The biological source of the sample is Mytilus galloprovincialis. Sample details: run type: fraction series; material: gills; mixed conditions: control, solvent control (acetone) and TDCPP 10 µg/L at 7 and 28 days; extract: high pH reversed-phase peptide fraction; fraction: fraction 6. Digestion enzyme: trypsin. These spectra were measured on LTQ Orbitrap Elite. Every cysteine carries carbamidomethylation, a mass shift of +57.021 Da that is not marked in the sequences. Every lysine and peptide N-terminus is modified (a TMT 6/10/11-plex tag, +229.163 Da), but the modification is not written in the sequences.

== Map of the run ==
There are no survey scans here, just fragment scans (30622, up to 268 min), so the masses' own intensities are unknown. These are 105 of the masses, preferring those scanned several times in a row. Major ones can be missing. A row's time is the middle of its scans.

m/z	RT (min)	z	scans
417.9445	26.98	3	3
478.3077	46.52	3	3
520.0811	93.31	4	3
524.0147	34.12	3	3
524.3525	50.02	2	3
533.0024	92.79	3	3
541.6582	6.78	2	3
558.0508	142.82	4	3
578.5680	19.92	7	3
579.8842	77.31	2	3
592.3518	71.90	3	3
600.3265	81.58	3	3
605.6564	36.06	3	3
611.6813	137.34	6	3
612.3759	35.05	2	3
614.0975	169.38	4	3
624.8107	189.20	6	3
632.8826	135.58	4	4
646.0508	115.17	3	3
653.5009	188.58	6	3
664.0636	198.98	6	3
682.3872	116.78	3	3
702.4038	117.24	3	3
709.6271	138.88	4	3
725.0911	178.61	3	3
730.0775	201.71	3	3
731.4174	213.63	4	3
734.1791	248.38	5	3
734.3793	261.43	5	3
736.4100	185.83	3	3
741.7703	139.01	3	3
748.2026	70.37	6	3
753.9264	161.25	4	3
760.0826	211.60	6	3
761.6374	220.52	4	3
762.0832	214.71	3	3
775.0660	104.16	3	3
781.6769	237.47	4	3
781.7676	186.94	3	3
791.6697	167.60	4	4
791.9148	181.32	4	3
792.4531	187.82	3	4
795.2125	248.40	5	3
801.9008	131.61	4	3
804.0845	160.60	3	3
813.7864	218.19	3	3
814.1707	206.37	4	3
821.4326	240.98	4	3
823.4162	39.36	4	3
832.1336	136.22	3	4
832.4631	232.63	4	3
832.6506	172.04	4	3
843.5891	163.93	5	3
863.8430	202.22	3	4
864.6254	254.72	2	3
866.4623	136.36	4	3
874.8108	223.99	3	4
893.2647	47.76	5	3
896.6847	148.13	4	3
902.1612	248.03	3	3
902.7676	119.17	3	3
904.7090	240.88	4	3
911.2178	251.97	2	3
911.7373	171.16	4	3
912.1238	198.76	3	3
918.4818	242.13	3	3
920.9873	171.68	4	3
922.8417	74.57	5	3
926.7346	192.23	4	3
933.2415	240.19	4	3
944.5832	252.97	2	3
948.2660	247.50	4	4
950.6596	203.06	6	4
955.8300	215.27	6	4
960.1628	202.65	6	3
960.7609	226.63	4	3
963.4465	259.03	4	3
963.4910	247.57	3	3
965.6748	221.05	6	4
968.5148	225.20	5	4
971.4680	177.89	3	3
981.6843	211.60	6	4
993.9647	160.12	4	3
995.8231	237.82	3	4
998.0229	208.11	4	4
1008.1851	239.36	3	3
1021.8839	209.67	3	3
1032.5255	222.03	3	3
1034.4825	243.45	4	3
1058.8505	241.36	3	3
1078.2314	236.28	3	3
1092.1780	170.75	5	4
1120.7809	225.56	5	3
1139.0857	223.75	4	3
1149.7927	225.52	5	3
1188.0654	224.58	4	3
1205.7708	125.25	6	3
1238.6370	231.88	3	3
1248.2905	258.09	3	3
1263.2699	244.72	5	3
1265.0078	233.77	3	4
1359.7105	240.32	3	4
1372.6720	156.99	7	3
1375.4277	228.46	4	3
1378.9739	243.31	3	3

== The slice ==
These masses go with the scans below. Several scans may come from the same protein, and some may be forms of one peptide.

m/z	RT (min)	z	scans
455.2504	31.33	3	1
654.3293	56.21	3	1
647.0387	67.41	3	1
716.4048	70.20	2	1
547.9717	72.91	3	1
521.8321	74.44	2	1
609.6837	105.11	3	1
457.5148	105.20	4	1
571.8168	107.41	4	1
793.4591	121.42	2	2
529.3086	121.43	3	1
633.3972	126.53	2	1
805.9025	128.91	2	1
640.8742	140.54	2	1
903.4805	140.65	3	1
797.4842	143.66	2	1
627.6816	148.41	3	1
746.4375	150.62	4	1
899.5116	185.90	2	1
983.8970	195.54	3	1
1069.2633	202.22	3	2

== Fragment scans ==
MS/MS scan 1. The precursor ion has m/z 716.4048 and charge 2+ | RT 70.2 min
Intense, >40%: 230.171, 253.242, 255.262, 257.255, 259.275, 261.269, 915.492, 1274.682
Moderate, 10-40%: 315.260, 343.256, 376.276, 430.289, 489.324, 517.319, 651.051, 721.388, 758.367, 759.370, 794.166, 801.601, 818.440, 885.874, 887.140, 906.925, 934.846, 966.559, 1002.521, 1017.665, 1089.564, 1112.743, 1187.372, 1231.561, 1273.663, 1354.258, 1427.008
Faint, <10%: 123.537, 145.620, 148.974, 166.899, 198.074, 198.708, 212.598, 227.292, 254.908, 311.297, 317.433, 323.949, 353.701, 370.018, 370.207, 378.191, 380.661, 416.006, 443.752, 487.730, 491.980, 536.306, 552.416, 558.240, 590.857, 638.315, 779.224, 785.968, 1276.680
Matched peaks:
| m/z | ion |
|---|---|
| 376.276 | y1+ +K |
| 536.306 | y2+ +C |
| 721.388 | y4+ +GQ |
| 818.440 | y5+ +P |
| 915.492 | y6+ +P |
| 1002.521 | y7+ +S |
| 1089.564 | y8+ +S |
| 343.256 | b1+ +L |
| 430.289 | b2+ +S |
| 517.319 | b3+ +S |
| 315.260 | a1+ |
| 489.324 | a3+ |
| 230.171 | cleaved tag |
Peptide: LSSPPGQCK
Certainty: 0.99
Protein: Macro domain-containing protein (MGAL_10B008644, A0A8B6FYE1)

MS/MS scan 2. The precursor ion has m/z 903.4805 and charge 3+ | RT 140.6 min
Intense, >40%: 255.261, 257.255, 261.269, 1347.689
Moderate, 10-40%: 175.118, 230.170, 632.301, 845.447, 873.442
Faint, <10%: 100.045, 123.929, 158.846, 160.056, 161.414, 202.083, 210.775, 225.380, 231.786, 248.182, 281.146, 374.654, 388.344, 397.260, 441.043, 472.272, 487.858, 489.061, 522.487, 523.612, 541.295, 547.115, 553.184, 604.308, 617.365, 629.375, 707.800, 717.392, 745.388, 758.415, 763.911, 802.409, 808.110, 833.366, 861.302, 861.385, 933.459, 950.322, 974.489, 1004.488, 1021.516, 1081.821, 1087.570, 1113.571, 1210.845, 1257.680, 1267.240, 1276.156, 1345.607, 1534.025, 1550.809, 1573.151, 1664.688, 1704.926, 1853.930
Matched peaks:
| m/z | ion |
|---|---|
| 175.118 | y1+ +R |
| 629.375 | y5+ |
| 758.415 | y6+ +E |
| 845.447 | y7+ +S |
| 974.489 | y8+ +E |
| 1087.570 | y9+ +L |
| 1347.689 | y11+ +PY |
| 1704.926 | y12+ +K |
| 472.272 | b3+ +GAN |
| 632.301 | b4+ +C |
| 745.388 | b5+ +I |
| 802.409 | b6+ +G |
| 873.442 | b7+ +A |
| 1004.488 | b8+ +M |
| 604.308 | a4+ |
| 717.392 | a5+ |
| 617.365 | internal GAMK |
| 230.170 | cleaved tag |
Peptide: GANCIGAMKPYLESENNIIR
Certainty: 0.99
Protein: TIR domain-containing protein (MGAL_10B090429, A0A8B6FZ68)

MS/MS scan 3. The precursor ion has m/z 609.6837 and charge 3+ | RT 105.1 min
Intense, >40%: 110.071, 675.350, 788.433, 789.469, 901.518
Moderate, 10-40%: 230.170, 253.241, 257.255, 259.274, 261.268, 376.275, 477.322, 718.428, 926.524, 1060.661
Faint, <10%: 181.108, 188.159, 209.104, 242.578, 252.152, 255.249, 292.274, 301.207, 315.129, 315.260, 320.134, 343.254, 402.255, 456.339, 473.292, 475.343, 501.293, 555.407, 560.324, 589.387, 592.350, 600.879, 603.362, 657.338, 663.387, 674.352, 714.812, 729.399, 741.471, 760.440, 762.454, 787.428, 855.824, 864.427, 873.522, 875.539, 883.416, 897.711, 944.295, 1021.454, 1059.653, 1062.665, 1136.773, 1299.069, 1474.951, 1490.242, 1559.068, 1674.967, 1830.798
Matched peaks:
| m/z | ion |
|---|---|
| 376.275 | y1+ +K |
| 475.343 | y2+ +V |
| 589.387 | y3+ +N |
| 718.428 | y4+ +E |
| 789.469 | y5+ +A |
| 926.524 | y6+ +H |
| 301.207 | b1+ +A |
| 402.255 | b2+ +T |
| 473.292 | b3+ +A |
| 560.324 | b4+ +S |
| 675.350 | b5+ +D |
| 788.433 | b6+ +L |
| 901.518 | b7+ +L |
| 657.338 | b5-H2O+ |
| 760.440 | a6+ |
| 873.522 | a7+ |
| 181.108 | internal HA-CO |
| 209.104 | internal HA |
| 315.129 | internal AEN |
| 110.071 | imm. H |
| 230.170 | cleaved tag |
Peptide: ATASDLLHAENVK
Certainty: 0.99
Protein: a variant or close relative of Radixin (MGAL_10B004859, A0A8B6D4L6)

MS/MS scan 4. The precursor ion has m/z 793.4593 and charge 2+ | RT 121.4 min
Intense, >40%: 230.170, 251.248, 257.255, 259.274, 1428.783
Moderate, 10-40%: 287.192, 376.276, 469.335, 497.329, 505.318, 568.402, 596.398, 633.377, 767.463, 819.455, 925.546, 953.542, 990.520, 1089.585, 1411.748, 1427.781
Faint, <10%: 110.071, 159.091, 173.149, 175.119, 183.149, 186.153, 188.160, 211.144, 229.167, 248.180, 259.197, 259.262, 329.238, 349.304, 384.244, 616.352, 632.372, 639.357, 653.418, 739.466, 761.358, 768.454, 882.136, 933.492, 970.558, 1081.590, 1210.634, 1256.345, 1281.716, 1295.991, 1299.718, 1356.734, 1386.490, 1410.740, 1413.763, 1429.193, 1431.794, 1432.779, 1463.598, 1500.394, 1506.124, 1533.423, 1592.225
Matched peaks:
| m/z | ion |
|---|---|
| 376.276 | y1+ +K |
| 505.318 | y2+ +E |
| 633.377 | y3+ +Q |
| 819.455 | y4+ +W |
| 933.492 | y5+ +N |
| 990.520 | y6+ +G |
| 1089.585 | y7+ +V |
| 1299.718 | y9+ +PL |
| 287.192 | b1+ +G |
| 384.244 | b2+ +P |
| 497.329 | b3+ +L |
| 596.398 | b4+ +V |
| 653.418 | b5+ +G |
| 767.463 | b6+ +N |
| 953.542 | b7+ +W |
| 1081.590 | b8+ +Q |
| 1210.634 | b9+ +E |
| 616.352 | y3-NH3+ |
| 1281.716 | y9-H2O+ |
| 259.197 | a1+ |
| 469.335 | a3+ |
| 568.402 | a4+ |
| 739.466 | a6+ |
| 925.546 | a7+ |
| 159.091 | imm. W |
| 230.170 | cleaved tag |
Peptide: GPLVGNWQEK
Certainty: 0.99
Protein: Phosphatidylinositol transfer protein N-terminal domain-containing protein (MGAL_10B017931, A0A8B6HP84)

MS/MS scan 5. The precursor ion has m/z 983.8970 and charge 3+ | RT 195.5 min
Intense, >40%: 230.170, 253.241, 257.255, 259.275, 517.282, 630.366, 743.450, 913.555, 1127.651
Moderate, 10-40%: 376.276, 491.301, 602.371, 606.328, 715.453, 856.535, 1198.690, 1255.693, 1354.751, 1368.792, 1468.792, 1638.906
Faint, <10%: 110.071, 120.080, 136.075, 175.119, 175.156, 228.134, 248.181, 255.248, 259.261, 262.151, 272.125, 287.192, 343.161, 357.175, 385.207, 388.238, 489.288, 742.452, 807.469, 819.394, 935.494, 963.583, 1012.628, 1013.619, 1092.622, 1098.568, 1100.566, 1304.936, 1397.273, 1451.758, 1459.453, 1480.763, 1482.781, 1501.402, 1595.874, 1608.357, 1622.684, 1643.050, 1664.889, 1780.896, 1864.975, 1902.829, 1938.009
Matched peaks:
| m/z | ion |
|---|---|
| 376.276 | y1+ +K |
| 491.301 | y2+ +D |
| 606.328 | y3+ +D |
| 963.583 | y4+ +K |
| 1092.622 | y5+ +E |
| 1255.693 | y6+ +Y |
| 1354.751 | y7+ +V |
| 1468.792 | y8+ +N |
| 1638.906 | y10+ +GL |
| 287.192 | b1+ +G |
| 388.238 | b2+ +T |
| 517.282 | b3+ +E |
| 630.366 | b4+ +L |
| 743.450 | b5+ +L |
| 856.535 | b6+ +L |
| 913.555 | b7+ +G |
| 1012.628 | b8+ +V |
| 1127.651 | b9+ +D |
| 1198.690 | b10+ +A |
| 1368.792 | b12+ +LG |
| 489.288 | a3+ |
| 602.371 | a4+ |
| 715.453 | a5+ |
| 228.134 | internal LN |
| 272.125 | internal GVD |
| 343.161 | internal GVDA |
| 357.175 | internal DALG |
| 385.207 | internal LGVD |
| 136.075 | imm. Y |
| 230.170 | cleaved tag |
Peptide: GTELLLGVDALGLNVYEKDDK
Certainty: 0.99
Protein: Radixin (MGAL_10B004859, A0A8B6D4L6)

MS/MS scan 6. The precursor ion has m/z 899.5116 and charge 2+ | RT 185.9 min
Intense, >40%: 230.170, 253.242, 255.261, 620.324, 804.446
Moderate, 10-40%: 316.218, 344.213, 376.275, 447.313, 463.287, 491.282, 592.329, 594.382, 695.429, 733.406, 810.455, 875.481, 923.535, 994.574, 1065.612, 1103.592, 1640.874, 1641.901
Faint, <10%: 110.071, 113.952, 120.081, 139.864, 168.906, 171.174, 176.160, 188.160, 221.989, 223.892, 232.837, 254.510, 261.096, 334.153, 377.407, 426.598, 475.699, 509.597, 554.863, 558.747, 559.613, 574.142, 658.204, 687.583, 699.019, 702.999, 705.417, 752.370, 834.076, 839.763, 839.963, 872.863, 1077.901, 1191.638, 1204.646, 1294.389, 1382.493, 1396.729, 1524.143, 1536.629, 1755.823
Matched peaks:
| m/z | ion |
|---|---|
| 376.275 | y1+ +K |
| 447.313 | y2+ +A |
| 594.382 | y3+ +F |
| 695.429 | y4+ +T |
| 810.455 | y5+ +D |
| 923.535 | y6+ +L |
| 994.574 | y7+ +A |
| 1065.612 | y8+ +A |
| 344.213 | b1+ +N |
| 491.282 | b2+ +F |
| 620.324 | b3+ +E |
| 733.406 | b4+ +L |
| 804.446 | b5+ +A |
| 875.481 | b6+ +A |
| 1103.592 | b8+ +LD |
| 1204.646 | b9+ +T |
| 316.218 | a1+ |
| 463.287 | a2+ |
| 592.329 | a3+ |
| 705.417 | a4+ |
| 120.081 | imm. F |
| 230.170 | cleaved tag |
Peptide: NFELAALDTFAK
Certainty: 0.99
Protein: a variant or close relative of Uncharacterized protein (MGAL_10B020862, A0A8B6ERS9)

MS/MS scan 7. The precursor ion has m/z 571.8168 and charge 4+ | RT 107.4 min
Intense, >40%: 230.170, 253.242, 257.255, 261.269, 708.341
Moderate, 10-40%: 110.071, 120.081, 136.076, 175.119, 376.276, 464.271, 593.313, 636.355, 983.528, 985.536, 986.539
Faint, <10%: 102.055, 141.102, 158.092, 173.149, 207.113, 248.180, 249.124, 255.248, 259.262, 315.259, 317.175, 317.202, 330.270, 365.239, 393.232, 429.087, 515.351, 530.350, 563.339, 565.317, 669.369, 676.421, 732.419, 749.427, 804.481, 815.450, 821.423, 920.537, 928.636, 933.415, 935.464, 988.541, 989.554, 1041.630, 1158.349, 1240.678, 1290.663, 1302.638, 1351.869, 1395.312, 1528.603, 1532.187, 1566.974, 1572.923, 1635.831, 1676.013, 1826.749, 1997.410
Matched peaks:
| m/z | ion |
|---|---|
| 175.119 | y1+ +R |
| 732.419 | y9++ |
| 317.202 | b1+ +S |
| 464.271 | b2+ +F |
| 593.313 | b3+ +E |
| 708.341 | b4+ +D |
| 821.423 | b5+ +I |
| 935.464 | b6+ +N |
| 158.092 | y1-NH3+ |
| 515.351 | y2-NH3+ |
| 1041.630 | y6-NH3+ |
| 565.317 | a3+ |
| 102.055 | imm. E |
| 120.081 | imm. F |
| 136.076 | imm. Y |
| 230.170 | cleaved tag |
Peptide: SFEDINQYREQIKR
Certainty: 0.99
Protein: small monomeric GTPase (MGAL_10B027263, A0A8B6DDK2)

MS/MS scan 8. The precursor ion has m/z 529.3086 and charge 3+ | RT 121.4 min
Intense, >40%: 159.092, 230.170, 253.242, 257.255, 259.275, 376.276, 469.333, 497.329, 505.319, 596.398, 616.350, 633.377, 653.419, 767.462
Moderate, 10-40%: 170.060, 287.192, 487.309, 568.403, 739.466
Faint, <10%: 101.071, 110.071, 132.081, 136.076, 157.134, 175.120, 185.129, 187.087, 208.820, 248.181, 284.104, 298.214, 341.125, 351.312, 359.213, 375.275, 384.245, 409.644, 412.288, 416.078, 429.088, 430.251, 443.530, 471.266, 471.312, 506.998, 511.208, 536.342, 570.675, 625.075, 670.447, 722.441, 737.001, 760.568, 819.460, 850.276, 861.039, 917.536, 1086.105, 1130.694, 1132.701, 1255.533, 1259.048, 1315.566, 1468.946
Same neutral mass as scan 4, at another charge and at about the same time. Shared peaks include scan 4's b3+, b4+, b5+, b6+, y1+, y2+, y3+ and y4+.
Matched peaks:
| m/z | ion |
|---|---|
| 376.276 | y1+ +K |
| 505.319 | y2+ +E |
| 633.377 | y3+ +Q |
| 819.460 | y4+ +W |
| 287.192 | b1+ +G |
| 384.245 | b2+ +P |
| 497.329 | b3+ +L |
| 596.398 | b4+ +V |
| 653.419 | b5+ +G |
| 767.462 | b6+ +N |
| 487.309 | y2-H2O+ |
| 616.350 | y3-NH3+ |
| 469.333 | a3+ |
| 568.403 | a4+ |
| 739.466 | a6+ |
| 101.071 | imm. Q |
| 159.092 | imm. W |
| 230.170 | cleaved tag |
Peptide: GPLVGNWQEK
Certainty: 0.99
Protein: Phosphatidylinositol transfer protein N-terminal domain-containing protein (MGAL_10B017931, A0A8B6HP84)

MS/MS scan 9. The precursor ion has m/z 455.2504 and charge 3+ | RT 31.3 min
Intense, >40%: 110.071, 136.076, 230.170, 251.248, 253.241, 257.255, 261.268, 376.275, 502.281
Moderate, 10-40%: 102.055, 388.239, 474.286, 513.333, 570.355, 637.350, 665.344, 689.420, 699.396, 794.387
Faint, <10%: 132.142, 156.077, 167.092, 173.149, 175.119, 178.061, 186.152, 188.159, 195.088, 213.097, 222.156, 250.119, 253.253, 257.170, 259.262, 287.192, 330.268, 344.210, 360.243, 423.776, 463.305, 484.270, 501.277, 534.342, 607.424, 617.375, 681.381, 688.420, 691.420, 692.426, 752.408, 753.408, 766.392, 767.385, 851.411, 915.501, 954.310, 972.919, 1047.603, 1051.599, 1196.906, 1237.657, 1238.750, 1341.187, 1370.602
Matched peaks:
| m/z | ion |
|---|---|
| 376.275 | y1+ +K |
| 513.333 | y2+ +H |
| 257.170 | y2++ |
| 570.355 | y3+ +G |
| 699.396 | y4+ +E |
| 287.192 | b1+ +G |
| 388.239 | b2+ +T |
| 502.281 | b3+ +N |
| 665.344 | b4+ +Y |
| 794.387 | b5+ +E |
| 851.411 | b6+ +G |
| 681.381 | y4-H2O+ |
| 484.270 | b3-H2O+ |
| 360.243 | a2+ |
| 474.286 | a3+ |
| 637.350 | a4+ |
| 766.392 | a5+ |
| 167.092 | internal GH-CO |
| 195.088 | internal GH |
| 102.055 | imm. E |
| 110.071 | imm. H |
| 136.076 | imm. Y |
| 230.170 | cleaved tag |
Peptide: GTNYEGHK
Certainty: 0.99
Protein: a variant or close relative of Uncharacterized protein (MGAL_10B020862, A0A8B6ERS9)

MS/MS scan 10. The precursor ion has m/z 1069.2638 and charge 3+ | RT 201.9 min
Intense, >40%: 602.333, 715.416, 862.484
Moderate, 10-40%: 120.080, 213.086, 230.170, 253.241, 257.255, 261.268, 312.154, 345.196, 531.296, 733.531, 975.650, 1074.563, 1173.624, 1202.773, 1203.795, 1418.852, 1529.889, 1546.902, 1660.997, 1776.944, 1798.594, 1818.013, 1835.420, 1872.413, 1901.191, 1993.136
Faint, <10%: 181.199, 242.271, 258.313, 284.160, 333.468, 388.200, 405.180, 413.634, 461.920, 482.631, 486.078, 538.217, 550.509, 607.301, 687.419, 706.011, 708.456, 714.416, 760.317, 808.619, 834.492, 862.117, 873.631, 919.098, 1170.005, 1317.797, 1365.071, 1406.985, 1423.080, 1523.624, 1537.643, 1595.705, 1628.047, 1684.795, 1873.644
Matched peaks:
| m/z | ion |
|---|---|
| 733.531 | y2+ +KK |
| 975.650 | y4+ +EL |
| 1202.773 | y6+ +NL |
| 1317.797 | y7+ +D |
| 1418.852 | y8+ +T |
| 1546.902 | y9+ +Q |
| 345.196 | b1+ +D |
| 531.296 | b3+ +VS |
| 602.333 | b4+ +A |
| 715.416 | b5+ +L |
| 862.484 | b6+ +F |
| 1074.563 | b8+ +PD |
| 1173.624 | b9+ +V |
| 1529.889 | y9-NH3+ |
| 687.419 | a5+ |
| 834.492 | a6+ |
| 213.086 | internal PD |
| 312.154 | internal PDV |
| 120.080 | imm. F |
| 230.170 | cleaved tag |
Peptide: DVSALFPDVVNCIQTDNLELKK
Certainty: 0.99
Protein: AP-1 complex subunit beta-1 (MGAL_10B027472, A0A8B6DB68)

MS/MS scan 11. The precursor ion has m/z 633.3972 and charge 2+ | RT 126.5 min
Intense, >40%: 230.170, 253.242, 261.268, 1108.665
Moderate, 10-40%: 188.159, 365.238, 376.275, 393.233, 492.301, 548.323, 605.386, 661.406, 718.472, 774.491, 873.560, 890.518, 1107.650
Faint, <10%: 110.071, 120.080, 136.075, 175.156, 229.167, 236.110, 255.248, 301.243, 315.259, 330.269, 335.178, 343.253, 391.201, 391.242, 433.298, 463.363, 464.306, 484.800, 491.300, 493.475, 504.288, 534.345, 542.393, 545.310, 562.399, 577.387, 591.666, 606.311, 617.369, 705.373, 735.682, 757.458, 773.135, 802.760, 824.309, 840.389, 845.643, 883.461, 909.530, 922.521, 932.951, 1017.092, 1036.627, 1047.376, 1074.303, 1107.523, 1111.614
Matched peaks:
| m/z | ion |
|---|---|
| 376.275 | y1+ +K |
| 433.298 | y2+ +G |
| 548.323 | y3+ +D |
| 661.406 | y4+ +I |
| 774.491 | y5+ +L |
| 873.560 | y6+ +V |
| 393.233 | b1+ +Y |
| 492.301 | b2+ +V |
| 605.386 | b3+ +L |
| 718.472 | b4+ +I |
| 890.518 | b6+ +DG |
| 757.458 | y5-NH3+ |
| 365.238 | a1+ |
| 464.306 | a2+ |
| 577.387 | a3+ |
| 136.075 | imm. Y |
| 230.170 | cleaved tag |
Peptide: YVLIDGK
Certainty: 0.40
Lower-ranked matches: VYLIDGK, 0.05; VYILDGK, 0.05; something unlisted, 0.50

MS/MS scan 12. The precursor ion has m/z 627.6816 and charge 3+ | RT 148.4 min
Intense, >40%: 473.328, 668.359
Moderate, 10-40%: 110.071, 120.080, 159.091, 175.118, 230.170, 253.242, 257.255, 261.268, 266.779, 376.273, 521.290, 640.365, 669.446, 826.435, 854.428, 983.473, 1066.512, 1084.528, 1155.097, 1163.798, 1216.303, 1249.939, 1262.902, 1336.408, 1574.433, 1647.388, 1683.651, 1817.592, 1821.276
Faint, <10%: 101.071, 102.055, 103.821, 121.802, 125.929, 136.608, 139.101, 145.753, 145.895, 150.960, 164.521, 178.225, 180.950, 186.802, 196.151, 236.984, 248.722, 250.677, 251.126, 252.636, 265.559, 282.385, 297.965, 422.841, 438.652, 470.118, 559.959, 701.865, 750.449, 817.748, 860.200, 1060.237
Matched peaks:
| m/z | ion |
|---|---|
| 376.273 | y1+ +K |
| 473.328 | y2+ +P |
| 669.446 | y4+ +PV |
| 521.290 | b2+ +YQ |
| 668.359 | b3+ +F |
| 854.428 | b4+ +W |
| 983.473 | b5+ +E |
| 1084.528 | b6+ +T |
| 1066.512 | b6-H2O+ |
| 640.365 | a3+ |
| 101.071 | imm. Q |
| 102.055 | imm. E |
| 120.080 | imm. F |
| 159.091 | imm. W |
| 230.170 | cleaved tag |
Peptide: YQFWETQPVPK
Certainty: 0.99
Protein: glycylpeptide N-tetradecanoyltransferase (MGAL_10B023988, A0A8B6H4W7)

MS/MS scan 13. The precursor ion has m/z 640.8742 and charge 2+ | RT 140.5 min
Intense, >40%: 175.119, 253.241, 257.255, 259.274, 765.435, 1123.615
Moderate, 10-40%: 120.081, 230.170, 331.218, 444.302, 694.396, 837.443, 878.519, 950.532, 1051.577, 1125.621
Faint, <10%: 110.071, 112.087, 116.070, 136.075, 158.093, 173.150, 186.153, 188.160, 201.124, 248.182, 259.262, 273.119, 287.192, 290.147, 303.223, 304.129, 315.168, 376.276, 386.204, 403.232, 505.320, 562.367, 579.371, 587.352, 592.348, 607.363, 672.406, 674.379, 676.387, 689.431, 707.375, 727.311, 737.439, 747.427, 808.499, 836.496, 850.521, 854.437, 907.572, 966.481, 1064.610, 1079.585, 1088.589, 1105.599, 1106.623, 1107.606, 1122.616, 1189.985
Matched peaks:
| m/z | ion |
|---|---|
| 175.119 | y1+ +R |
| 290.147 | y2+ +D |
| 403.232 | y3+ +L |
| 587.352 | y5+ +AL |
| 674.379 | y6+ +S |
| 837.443 | y7+ +Y |
| 950.532 | y8+ +L |
| 331.218 | b1+ +T |
| 444.302 | b2+ +L |
| 607.363 | b3+ +Y |
| 694.396 | b4+ +S |
| 765.435 | b5+ +A |
| 878.519 | b6+ +L |
| 1106.623 | b8+ +LD |
| 158.093 | y1-NH3+ |
| 273.119 | y2-NH3+ |
| 386.204 | y3-NH3+ |
| 676.387 | b4-H2O+ |
| 747.427 | b5-H2O+ |
| 303.223 | a1+ |
| 579.371 | a3+ |
| 737.439 | a5+ |
| 850.521 | a6+ |
| 112.087 | imm. R-NH3 |
| 136.075 | imm. Y |
| 230.170 | cleaved tag |
Peptide: TLYSALLDR
Certainty: 0.99
Protein: Uncharacterized protein (MGAL_10B077959, A0A8B6D786)

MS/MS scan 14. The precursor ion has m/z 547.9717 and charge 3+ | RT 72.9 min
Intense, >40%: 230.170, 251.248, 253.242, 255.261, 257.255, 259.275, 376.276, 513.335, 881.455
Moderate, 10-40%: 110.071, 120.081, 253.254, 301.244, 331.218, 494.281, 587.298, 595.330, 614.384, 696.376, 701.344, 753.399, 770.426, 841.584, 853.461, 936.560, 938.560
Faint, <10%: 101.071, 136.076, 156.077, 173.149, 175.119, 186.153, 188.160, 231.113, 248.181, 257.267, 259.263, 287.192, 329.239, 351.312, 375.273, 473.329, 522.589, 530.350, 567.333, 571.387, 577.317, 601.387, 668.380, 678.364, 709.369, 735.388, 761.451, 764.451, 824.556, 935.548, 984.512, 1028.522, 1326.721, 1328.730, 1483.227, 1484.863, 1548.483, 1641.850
Matched peaks:
| m/z | ion |
|---|---|
| 376.276 | y1+ +K |
| 513.335 | y2+ +H |
| 614.384 | y3+ +T |
| 761.451 | y4+ +F |
| 331.218 | b1+ +T |
| 494.281 | b2+ +Y |
| 595.330 | b3+ +T |
| 696.376 | b4+ +T |
| 753.399 | b5+ +G |
| 881.455 | b6+ +Q |
| 1028.522 | b7+ +F |
| 577.317 | b3-H2O+ |
| 678.364 | b4-H2O+ |
| 735.388 | b5-H2O+ |
| 567.333 | a3+ |
| 668.380 | a4+ |
| 853.461 | a6+ |
| 101.071 | imm. Q |
| 110.071 | imm. H |
| 120.081 | imm. F |
| 136.076 | imm. Y |
| 230.170 | cleaved tag |
Peptide: TYTTGQFTHK
Certainty: 0.99
Protein: Phosphatidylinositol transfer protein N-terminal domain-containing protein (MGAL_10B017931, A0A8B6HP84)

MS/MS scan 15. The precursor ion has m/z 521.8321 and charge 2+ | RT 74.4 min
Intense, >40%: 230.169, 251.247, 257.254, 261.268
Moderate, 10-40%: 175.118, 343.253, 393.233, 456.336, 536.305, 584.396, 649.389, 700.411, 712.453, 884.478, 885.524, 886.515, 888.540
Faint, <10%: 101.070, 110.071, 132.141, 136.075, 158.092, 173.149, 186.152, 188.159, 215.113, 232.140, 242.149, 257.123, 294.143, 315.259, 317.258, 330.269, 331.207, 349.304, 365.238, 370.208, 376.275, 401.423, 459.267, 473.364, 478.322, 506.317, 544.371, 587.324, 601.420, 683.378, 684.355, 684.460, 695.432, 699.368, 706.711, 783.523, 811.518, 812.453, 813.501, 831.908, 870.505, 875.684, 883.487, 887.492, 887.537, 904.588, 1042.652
Matched peaks:
| m/z | ion |
|---|---|
| 175.118 | y1+ +R |
| 232.140 | y2+ +G |
| 331.207 | y3+ +V |
| 459.267 | y4+ +Q |
| 587.324 | y5+ +Q |
| 700.411 | y6+ +I |
| 343.253 | b1+ +I |
| 456.336 | b2+ +I |
| 584.396 | b3+ +Q |
| 712.453 | b4+ +Q |
| 811.518 | b5+ +V |
| 158.092 | y1-NH3+ |
| 215.113 | y2-NH3+ |
| 683.378 | y6-NH3+ |
| 695.432 | b4-NH3+ |
| 315.259 | a1+ |
| 684.460 | a4+ |
| 783.523 | a5+ |
| 1042.652 | precursor+ |
| 101.070 | imm. Q |
| 230.169 | cleaved tag |
Peptide: IIQQVGR
Certainty: 0.99
Protein: TIR domain-containing protein (MGAL_10B090429, A0A8B6FZ68)

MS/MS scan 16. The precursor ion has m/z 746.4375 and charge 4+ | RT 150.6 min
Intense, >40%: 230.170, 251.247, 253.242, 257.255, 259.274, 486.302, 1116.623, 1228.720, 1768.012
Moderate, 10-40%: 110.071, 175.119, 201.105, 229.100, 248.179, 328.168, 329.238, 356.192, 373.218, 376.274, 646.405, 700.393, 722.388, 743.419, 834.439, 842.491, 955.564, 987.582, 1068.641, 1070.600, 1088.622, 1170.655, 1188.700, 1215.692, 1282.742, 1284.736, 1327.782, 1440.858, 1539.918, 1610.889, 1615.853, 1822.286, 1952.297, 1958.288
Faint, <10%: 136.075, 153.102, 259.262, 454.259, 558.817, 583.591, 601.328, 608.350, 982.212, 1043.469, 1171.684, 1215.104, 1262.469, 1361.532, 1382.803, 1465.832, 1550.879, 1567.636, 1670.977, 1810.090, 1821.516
Matched peaks:
| m/z | ion |
|---|---|
| 175.119 | y1+ +R |
| 373.218 | y3+ +PT |
| 486.302 | y4+ +L |
| 601.328 | y5+ +D |
| 700.393 | y6+ +V |
| 1171.684 | y8+ +NK |
| 1228.720 | y9+ +G |
| 1327.782 | y10+ +V |
| 1440.858 | y11+ +L |
| 1539.918 | y12+ +V |
| 1670.977 | y13+ +M |
| 1768.012 | y14+ +P |
| 329.238 | b1+ +V |
| 987.582 | b5+ |
| 1116.623 | b6+ +E |
| 558.817 | b6++ |
| 1215.692 | b7+ +V |
| 608.350 | b7++ |
| 722.388 | b9++ +PM |
| 356.192 | y3-NH3+ |
| 328.168 | internal VPM |
| 230.170 | cleaved tag |
Peptide: VKDADEVPMVLVGNKVDLPTR
Certainty: 0.99
Protein: small monomeric GTPase (MGAL_10B027263, A0A8B6DDK2)

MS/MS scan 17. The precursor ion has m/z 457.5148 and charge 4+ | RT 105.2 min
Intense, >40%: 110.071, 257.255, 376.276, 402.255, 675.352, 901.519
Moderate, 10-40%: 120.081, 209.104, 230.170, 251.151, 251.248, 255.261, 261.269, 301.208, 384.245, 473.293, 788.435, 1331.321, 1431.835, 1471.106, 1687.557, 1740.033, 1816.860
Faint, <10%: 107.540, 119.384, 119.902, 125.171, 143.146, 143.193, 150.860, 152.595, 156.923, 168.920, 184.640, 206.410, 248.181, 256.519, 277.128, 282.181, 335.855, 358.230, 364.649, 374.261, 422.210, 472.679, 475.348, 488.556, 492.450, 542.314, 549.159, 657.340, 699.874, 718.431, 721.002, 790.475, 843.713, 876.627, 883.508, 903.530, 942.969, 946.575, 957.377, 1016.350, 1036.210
Same neutral mass as scan 3, at another charge and at about the same time. The peaks in common include scan 3's b2+, b3+, b5+, b6+, b7+, y1+, y2+ and y4+.
Matched peaks:
| m/z | ion |
|---|---|
| 376.276 | y1+ +K |
| 475.348 | y2+ +V |
| 718.431 | y4+ +EN |
| 301.208 | b1+ +A |
| 402.255 | b2+ +T |
| 473.293 | b3+ +A |
| 675.352 | b5+ +SD |
| 788.435 | b6+ +L |
| 901.519 | b7+ +L |
| 384.245 | b2-H2O+ |
| 542.314 | b4-H2O+ |
| 657.340 | b5-H2O+ |
| 883.508 | b7-H2O+ |
| 374.261 | a2+ |
| 209.104 | internal HA |
| 251.151 | internal LH |
| 110.071 | imm. H |
| 230.170 | cleaved tag |
Peptide: ATASDLLHAENVK
Certainty: 0.99
Protein: a variant or close relative of Radixin (MGAL_10B004859, A0A8B6D4L6)

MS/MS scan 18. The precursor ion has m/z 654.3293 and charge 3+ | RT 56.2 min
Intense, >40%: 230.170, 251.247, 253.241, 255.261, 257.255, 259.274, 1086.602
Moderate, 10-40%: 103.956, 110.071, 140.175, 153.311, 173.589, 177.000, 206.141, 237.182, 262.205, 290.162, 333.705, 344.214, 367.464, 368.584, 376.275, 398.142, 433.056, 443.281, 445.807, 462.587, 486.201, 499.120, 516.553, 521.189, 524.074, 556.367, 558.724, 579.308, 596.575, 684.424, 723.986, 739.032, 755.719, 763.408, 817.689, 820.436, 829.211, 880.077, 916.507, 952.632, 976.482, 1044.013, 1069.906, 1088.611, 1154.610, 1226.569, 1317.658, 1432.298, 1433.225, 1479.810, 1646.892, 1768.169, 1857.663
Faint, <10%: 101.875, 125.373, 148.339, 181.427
Matched peaks:
| m/z | ion |
|---|---|
| 376.275 | y1+ +K |
| 763.408 | y6+ |
| 820.436 | y7+ +G |
| 344.214 | b1+ +N |
| 443.281 | b2+ +V |
| 556.367 | b3+ +L |
| 684.424 | b4+ +Q |
| 110.071 | imm. H |
| 230.170 | cleaved tag |
Peptide: NVLQCCHGGGEGSK
Certainty: 0.90
Protein: Dynein heavy chain, axonemal (MGAL_10B017921, A0A8B6F8K2)

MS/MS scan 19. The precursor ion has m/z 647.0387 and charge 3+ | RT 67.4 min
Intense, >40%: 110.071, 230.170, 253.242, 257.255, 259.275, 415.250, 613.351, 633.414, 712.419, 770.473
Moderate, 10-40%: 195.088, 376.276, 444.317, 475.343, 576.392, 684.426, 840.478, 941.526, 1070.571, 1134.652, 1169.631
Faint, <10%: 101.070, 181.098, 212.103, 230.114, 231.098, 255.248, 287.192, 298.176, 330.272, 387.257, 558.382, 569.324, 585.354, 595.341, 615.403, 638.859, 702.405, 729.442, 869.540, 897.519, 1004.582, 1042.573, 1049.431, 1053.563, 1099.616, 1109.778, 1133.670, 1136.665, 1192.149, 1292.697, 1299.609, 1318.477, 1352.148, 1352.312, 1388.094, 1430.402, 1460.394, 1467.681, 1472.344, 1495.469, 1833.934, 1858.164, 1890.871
Matched peaks:
| m/z | ion |
|---|---|
| 376.276 | y1+ +K |
| 475.343 | y2+ +V |
| 576.392 | y3+ +T |
| 633.414 | y4+ +G |
| 770.473 | y5+ +H |
| 869.540 | y6+ +V |
| 287.192 | b1+ +G |
| 415.250 | b2+ +Q |
| 613.351 | b4+ +PT |
| 712.419 | b5+ +V |
| 840.478 | b6+ +Q |
| 941.526 | b7+ +T |
| 1070.571 | b8+ +E |
| 1169.631 | b9+ +V |
| 558.382 | y3-H2O+ |
| 615.403 | y4-H2O+ |
| 595.341 | b4-H2O+ |
| 387.257 | a2+ |
| 585.354 | a4+ |
| 684.426 | a5+ |
| 1042.573 | a8+ |
| 195.088 | internal HG |
| 212.103 | internal QT-H2O |
| 230.114 | internal QT |
| 231.098 | internal TE |
| 298.176 | internal PTV |
| 101.070 | imm. Q |
| 110.071 | imm. H |
| 230.170 | cleaved tag |
Peptide: GQPTVQTEVHGTVK
Certainty: 0.99
Protein: Enolase 4 (MGAL_10B090922, A0A8B6H7U9)

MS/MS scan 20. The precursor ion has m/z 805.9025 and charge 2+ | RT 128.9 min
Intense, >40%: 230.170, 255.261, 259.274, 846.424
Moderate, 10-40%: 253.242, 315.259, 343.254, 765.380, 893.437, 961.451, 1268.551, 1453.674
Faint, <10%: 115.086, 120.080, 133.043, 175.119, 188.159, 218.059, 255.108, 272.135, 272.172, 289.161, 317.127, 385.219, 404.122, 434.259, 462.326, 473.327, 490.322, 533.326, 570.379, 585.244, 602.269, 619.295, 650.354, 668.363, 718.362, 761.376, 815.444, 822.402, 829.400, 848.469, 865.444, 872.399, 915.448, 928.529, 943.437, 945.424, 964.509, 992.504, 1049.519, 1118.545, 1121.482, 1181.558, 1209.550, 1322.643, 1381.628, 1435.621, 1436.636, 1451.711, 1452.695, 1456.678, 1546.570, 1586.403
Matched peaks:
| m/z | ion |
|---|---|
| 175.119 | y1+ +R |
| 289.161 | y2+ +N |
| 619.295 | y5+ +GCI |
| 718.362 | y6+ +V |
| 846.424 | y8+ +GA |
| 961.451 | y9+ +N[Deamidated] |
| 1121.482 | y10+ +C |
| 1268.551 | y11+ +F |
| 343.254 | b1+ +I |
| 490.322 | b2+ +F |
| 650.354 | b3+ +C |
| 765.380 | b4+ +N[Deamidated] |
| 822.402 | b5+ +G |
| 893.437 | b6+ +A |
| 992.504 | b7+ +V |
| 1049.519 | b8+ +G |
| 1209.550 | b9+ +C |
| 1322.643 | b10+ +I |
| 272.135 | y2-NH3+ |
| 385.219 | y3-NH3+ |
| 602.269 | y5-NH3+ |
| 829.400 | y8-NH3+ |
| 315.259 | a1+ |
| 462.326 | a2+ |
| 865.444 | a6+ |
| 964.509 | a7+ |
| 1181.558 | a9+ |
| 218.059 | internal GC |
| 317.127 | internal VGC |
| 404.122 | internal CN[Deamidated]GA |
| 120.080 | imm. F |
| 133.043 | imm. C(cam) |
| 230.170 | cleaved tag |
Peptide: IFCN[Deamidated]GAVGCINR
Certainty: 0.99
Protein: Uncharacterized protein (MGAL_10B077959, A0A8B6D786)

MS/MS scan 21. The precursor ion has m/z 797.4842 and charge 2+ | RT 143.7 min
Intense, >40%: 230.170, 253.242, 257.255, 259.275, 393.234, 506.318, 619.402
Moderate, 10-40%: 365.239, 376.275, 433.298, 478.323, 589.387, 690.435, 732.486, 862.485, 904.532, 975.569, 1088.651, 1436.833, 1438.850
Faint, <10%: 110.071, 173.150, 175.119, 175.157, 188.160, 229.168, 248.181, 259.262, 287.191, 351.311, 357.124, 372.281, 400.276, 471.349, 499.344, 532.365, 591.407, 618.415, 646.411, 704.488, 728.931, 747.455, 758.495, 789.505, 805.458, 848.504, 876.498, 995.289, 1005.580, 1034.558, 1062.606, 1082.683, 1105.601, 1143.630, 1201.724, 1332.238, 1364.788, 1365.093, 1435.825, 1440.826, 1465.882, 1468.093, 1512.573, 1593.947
Matched peaks:
| m/z | ion |
|---|---|
| 376.275 | y1+ +K |
| 433.298 | y2+ +G |
| 532.365 | y3+ +V |
| 646.411 | y4+ +N |
| 862.485 | y6+ +TD |
| 975.569 | y7+ +I |
| 1088.651 | y8+ +L |
| 393.234 | b1+ +Y |
| 506.318 | b2+ +L |
| 619.402 | b3+ +L |
| 732.486 | b4+ +I |
| 1062.606 | b7+ +TDN |
| 365.239 | a1+ |
| 478.323 | a2+ |
| 591.407 | a3+ |
| 704.488 | a4+ |
| 230.170 | cleaved tag |
Peptide: YLLITDNVGK
Certainty: 0.60
Lower-ranked matches: YLLTIDNVGK, 0.15; something unlisted, 0.25
Two adjacent residues could be the other way round.

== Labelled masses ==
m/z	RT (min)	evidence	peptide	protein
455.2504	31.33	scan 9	GTNYEGHK	a variant or close relative of Uncharacterized protein (A0A8B6ERS9)
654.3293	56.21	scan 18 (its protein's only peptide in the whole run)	NVLQCCHGGGEGSK	Dynein heavy chain, axonemal (A0A8B6F8K2) (rests on one peptide)
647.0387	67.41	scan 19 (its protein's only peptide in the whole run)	GQPTVQTEVHGTVK	Enolase 4 (A0A8B6H7U9) (rests on one peptide)
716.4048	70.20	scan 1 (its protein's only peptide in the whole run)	LSSPPGQCK	Macro domain-containing protein (A0A8B6FYE1) (rests on one peptide)
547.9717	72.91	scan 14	TYTTGQFTHK	Phosphatidylinositol transfer protein N-terminal domain-containing protein (A0A8B6HP84)
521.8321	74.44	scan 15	IIQQVGR	TIR domain-containing protein (A0A8B6FZ68)
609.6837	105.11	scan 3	ATASDLLHAENVK	a variant or close relative of Radixin (A0A8B6D4L6)
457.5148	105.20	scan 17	ATASDLLHAENVK	a variant or close relative of Radixin (A0A8B6D4L6)
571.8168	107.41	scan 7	SFEDINQYREQIKR	small monomeric GTPase (A0A8B6DDK2)
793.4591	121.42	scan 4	GPLVGNWQEK	Phosphatidylinositol transfer protein N-terminal domain-containing protein (A0A8B6HP84)
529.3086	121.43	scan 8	GPLVGNWQEK	Phosphatidylinositol transfer protein N-terminal domain-containing protein (A0A8B6HP84)
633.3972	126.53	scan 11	YVLIDGK (only a guess)	-
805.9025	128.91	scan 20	IFCN[Deamidated]GAVGCINR	Uncharacterized protein (A0A8B6D786)
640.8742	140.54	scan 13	TLYSALLDR	Uncharacterized protein (A0A8B6D786)
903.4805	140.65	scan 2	GANCIGAMKPYLESENNIIR	TIR domain-containing protein (A0A8B6FZ68)
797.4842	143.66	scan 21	YLLITDNVGK (uncertain)	-
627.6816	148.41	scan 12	YQFWETQPVPK	glycylpeptide N-tetradecanoyltransferase (A0A8B6H4W7)
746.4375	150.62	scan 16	VKDADEVPMVLVGNKVDLPTR	small monomeric GTPase (A0A8B6DDK2)
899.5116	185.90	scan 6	NFELAALDTFAK	a variant or close relative of Uncharacterized protein (A0A8B6ERS9)
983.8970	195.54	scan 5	GTELLLGVDALGLNVYEKDDK	Radixin (A0A8B6D4L6)
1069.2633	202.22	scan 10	DVSALFPDVVNCIQTDNLELKK	AP-1 complex subunit beta-1 (A0A8B6DB68)

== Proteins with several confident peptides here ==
- Scans 2 and 15: 2 peptides of TIR domain-containing protein (MGAL_10B090429, A0A8B6FZ68). These scans cover residues 206-225 and 275-281 of its 726 residues.
- Scans 3, 5 and 17: 2 peptides of Radixin (MGAL_10B004859, A0A8B6D4L6) or of its close relatives.
- Scans 4, 8 and 14: 2 peptides of Phosphatidylinositol transfer protein N-terminal domain-containing protein (MGAL_10B017931, A0A8B6HP84). These scans cover residues 53-62 and 173-182 of its 270 residues.
- Scans 6 and 9: 2 peptides of Uncharacterized protein (MGAL_10B020862, A0A8B6ERS9) or of its close relatives.
- Scans 7 and 16: 2 peptides of small monomeric GTPase (MGAL_10B027263, A0A8B6DDK2). These scans cover residues 89-123 of its 184 residues.
- Scans 13 and 20: 2 peptides of Uncharacterized protein (MGAL_10B077959, A0A8B6D786). These scans cover residues 74-85 and 151-159 of its 169 residues.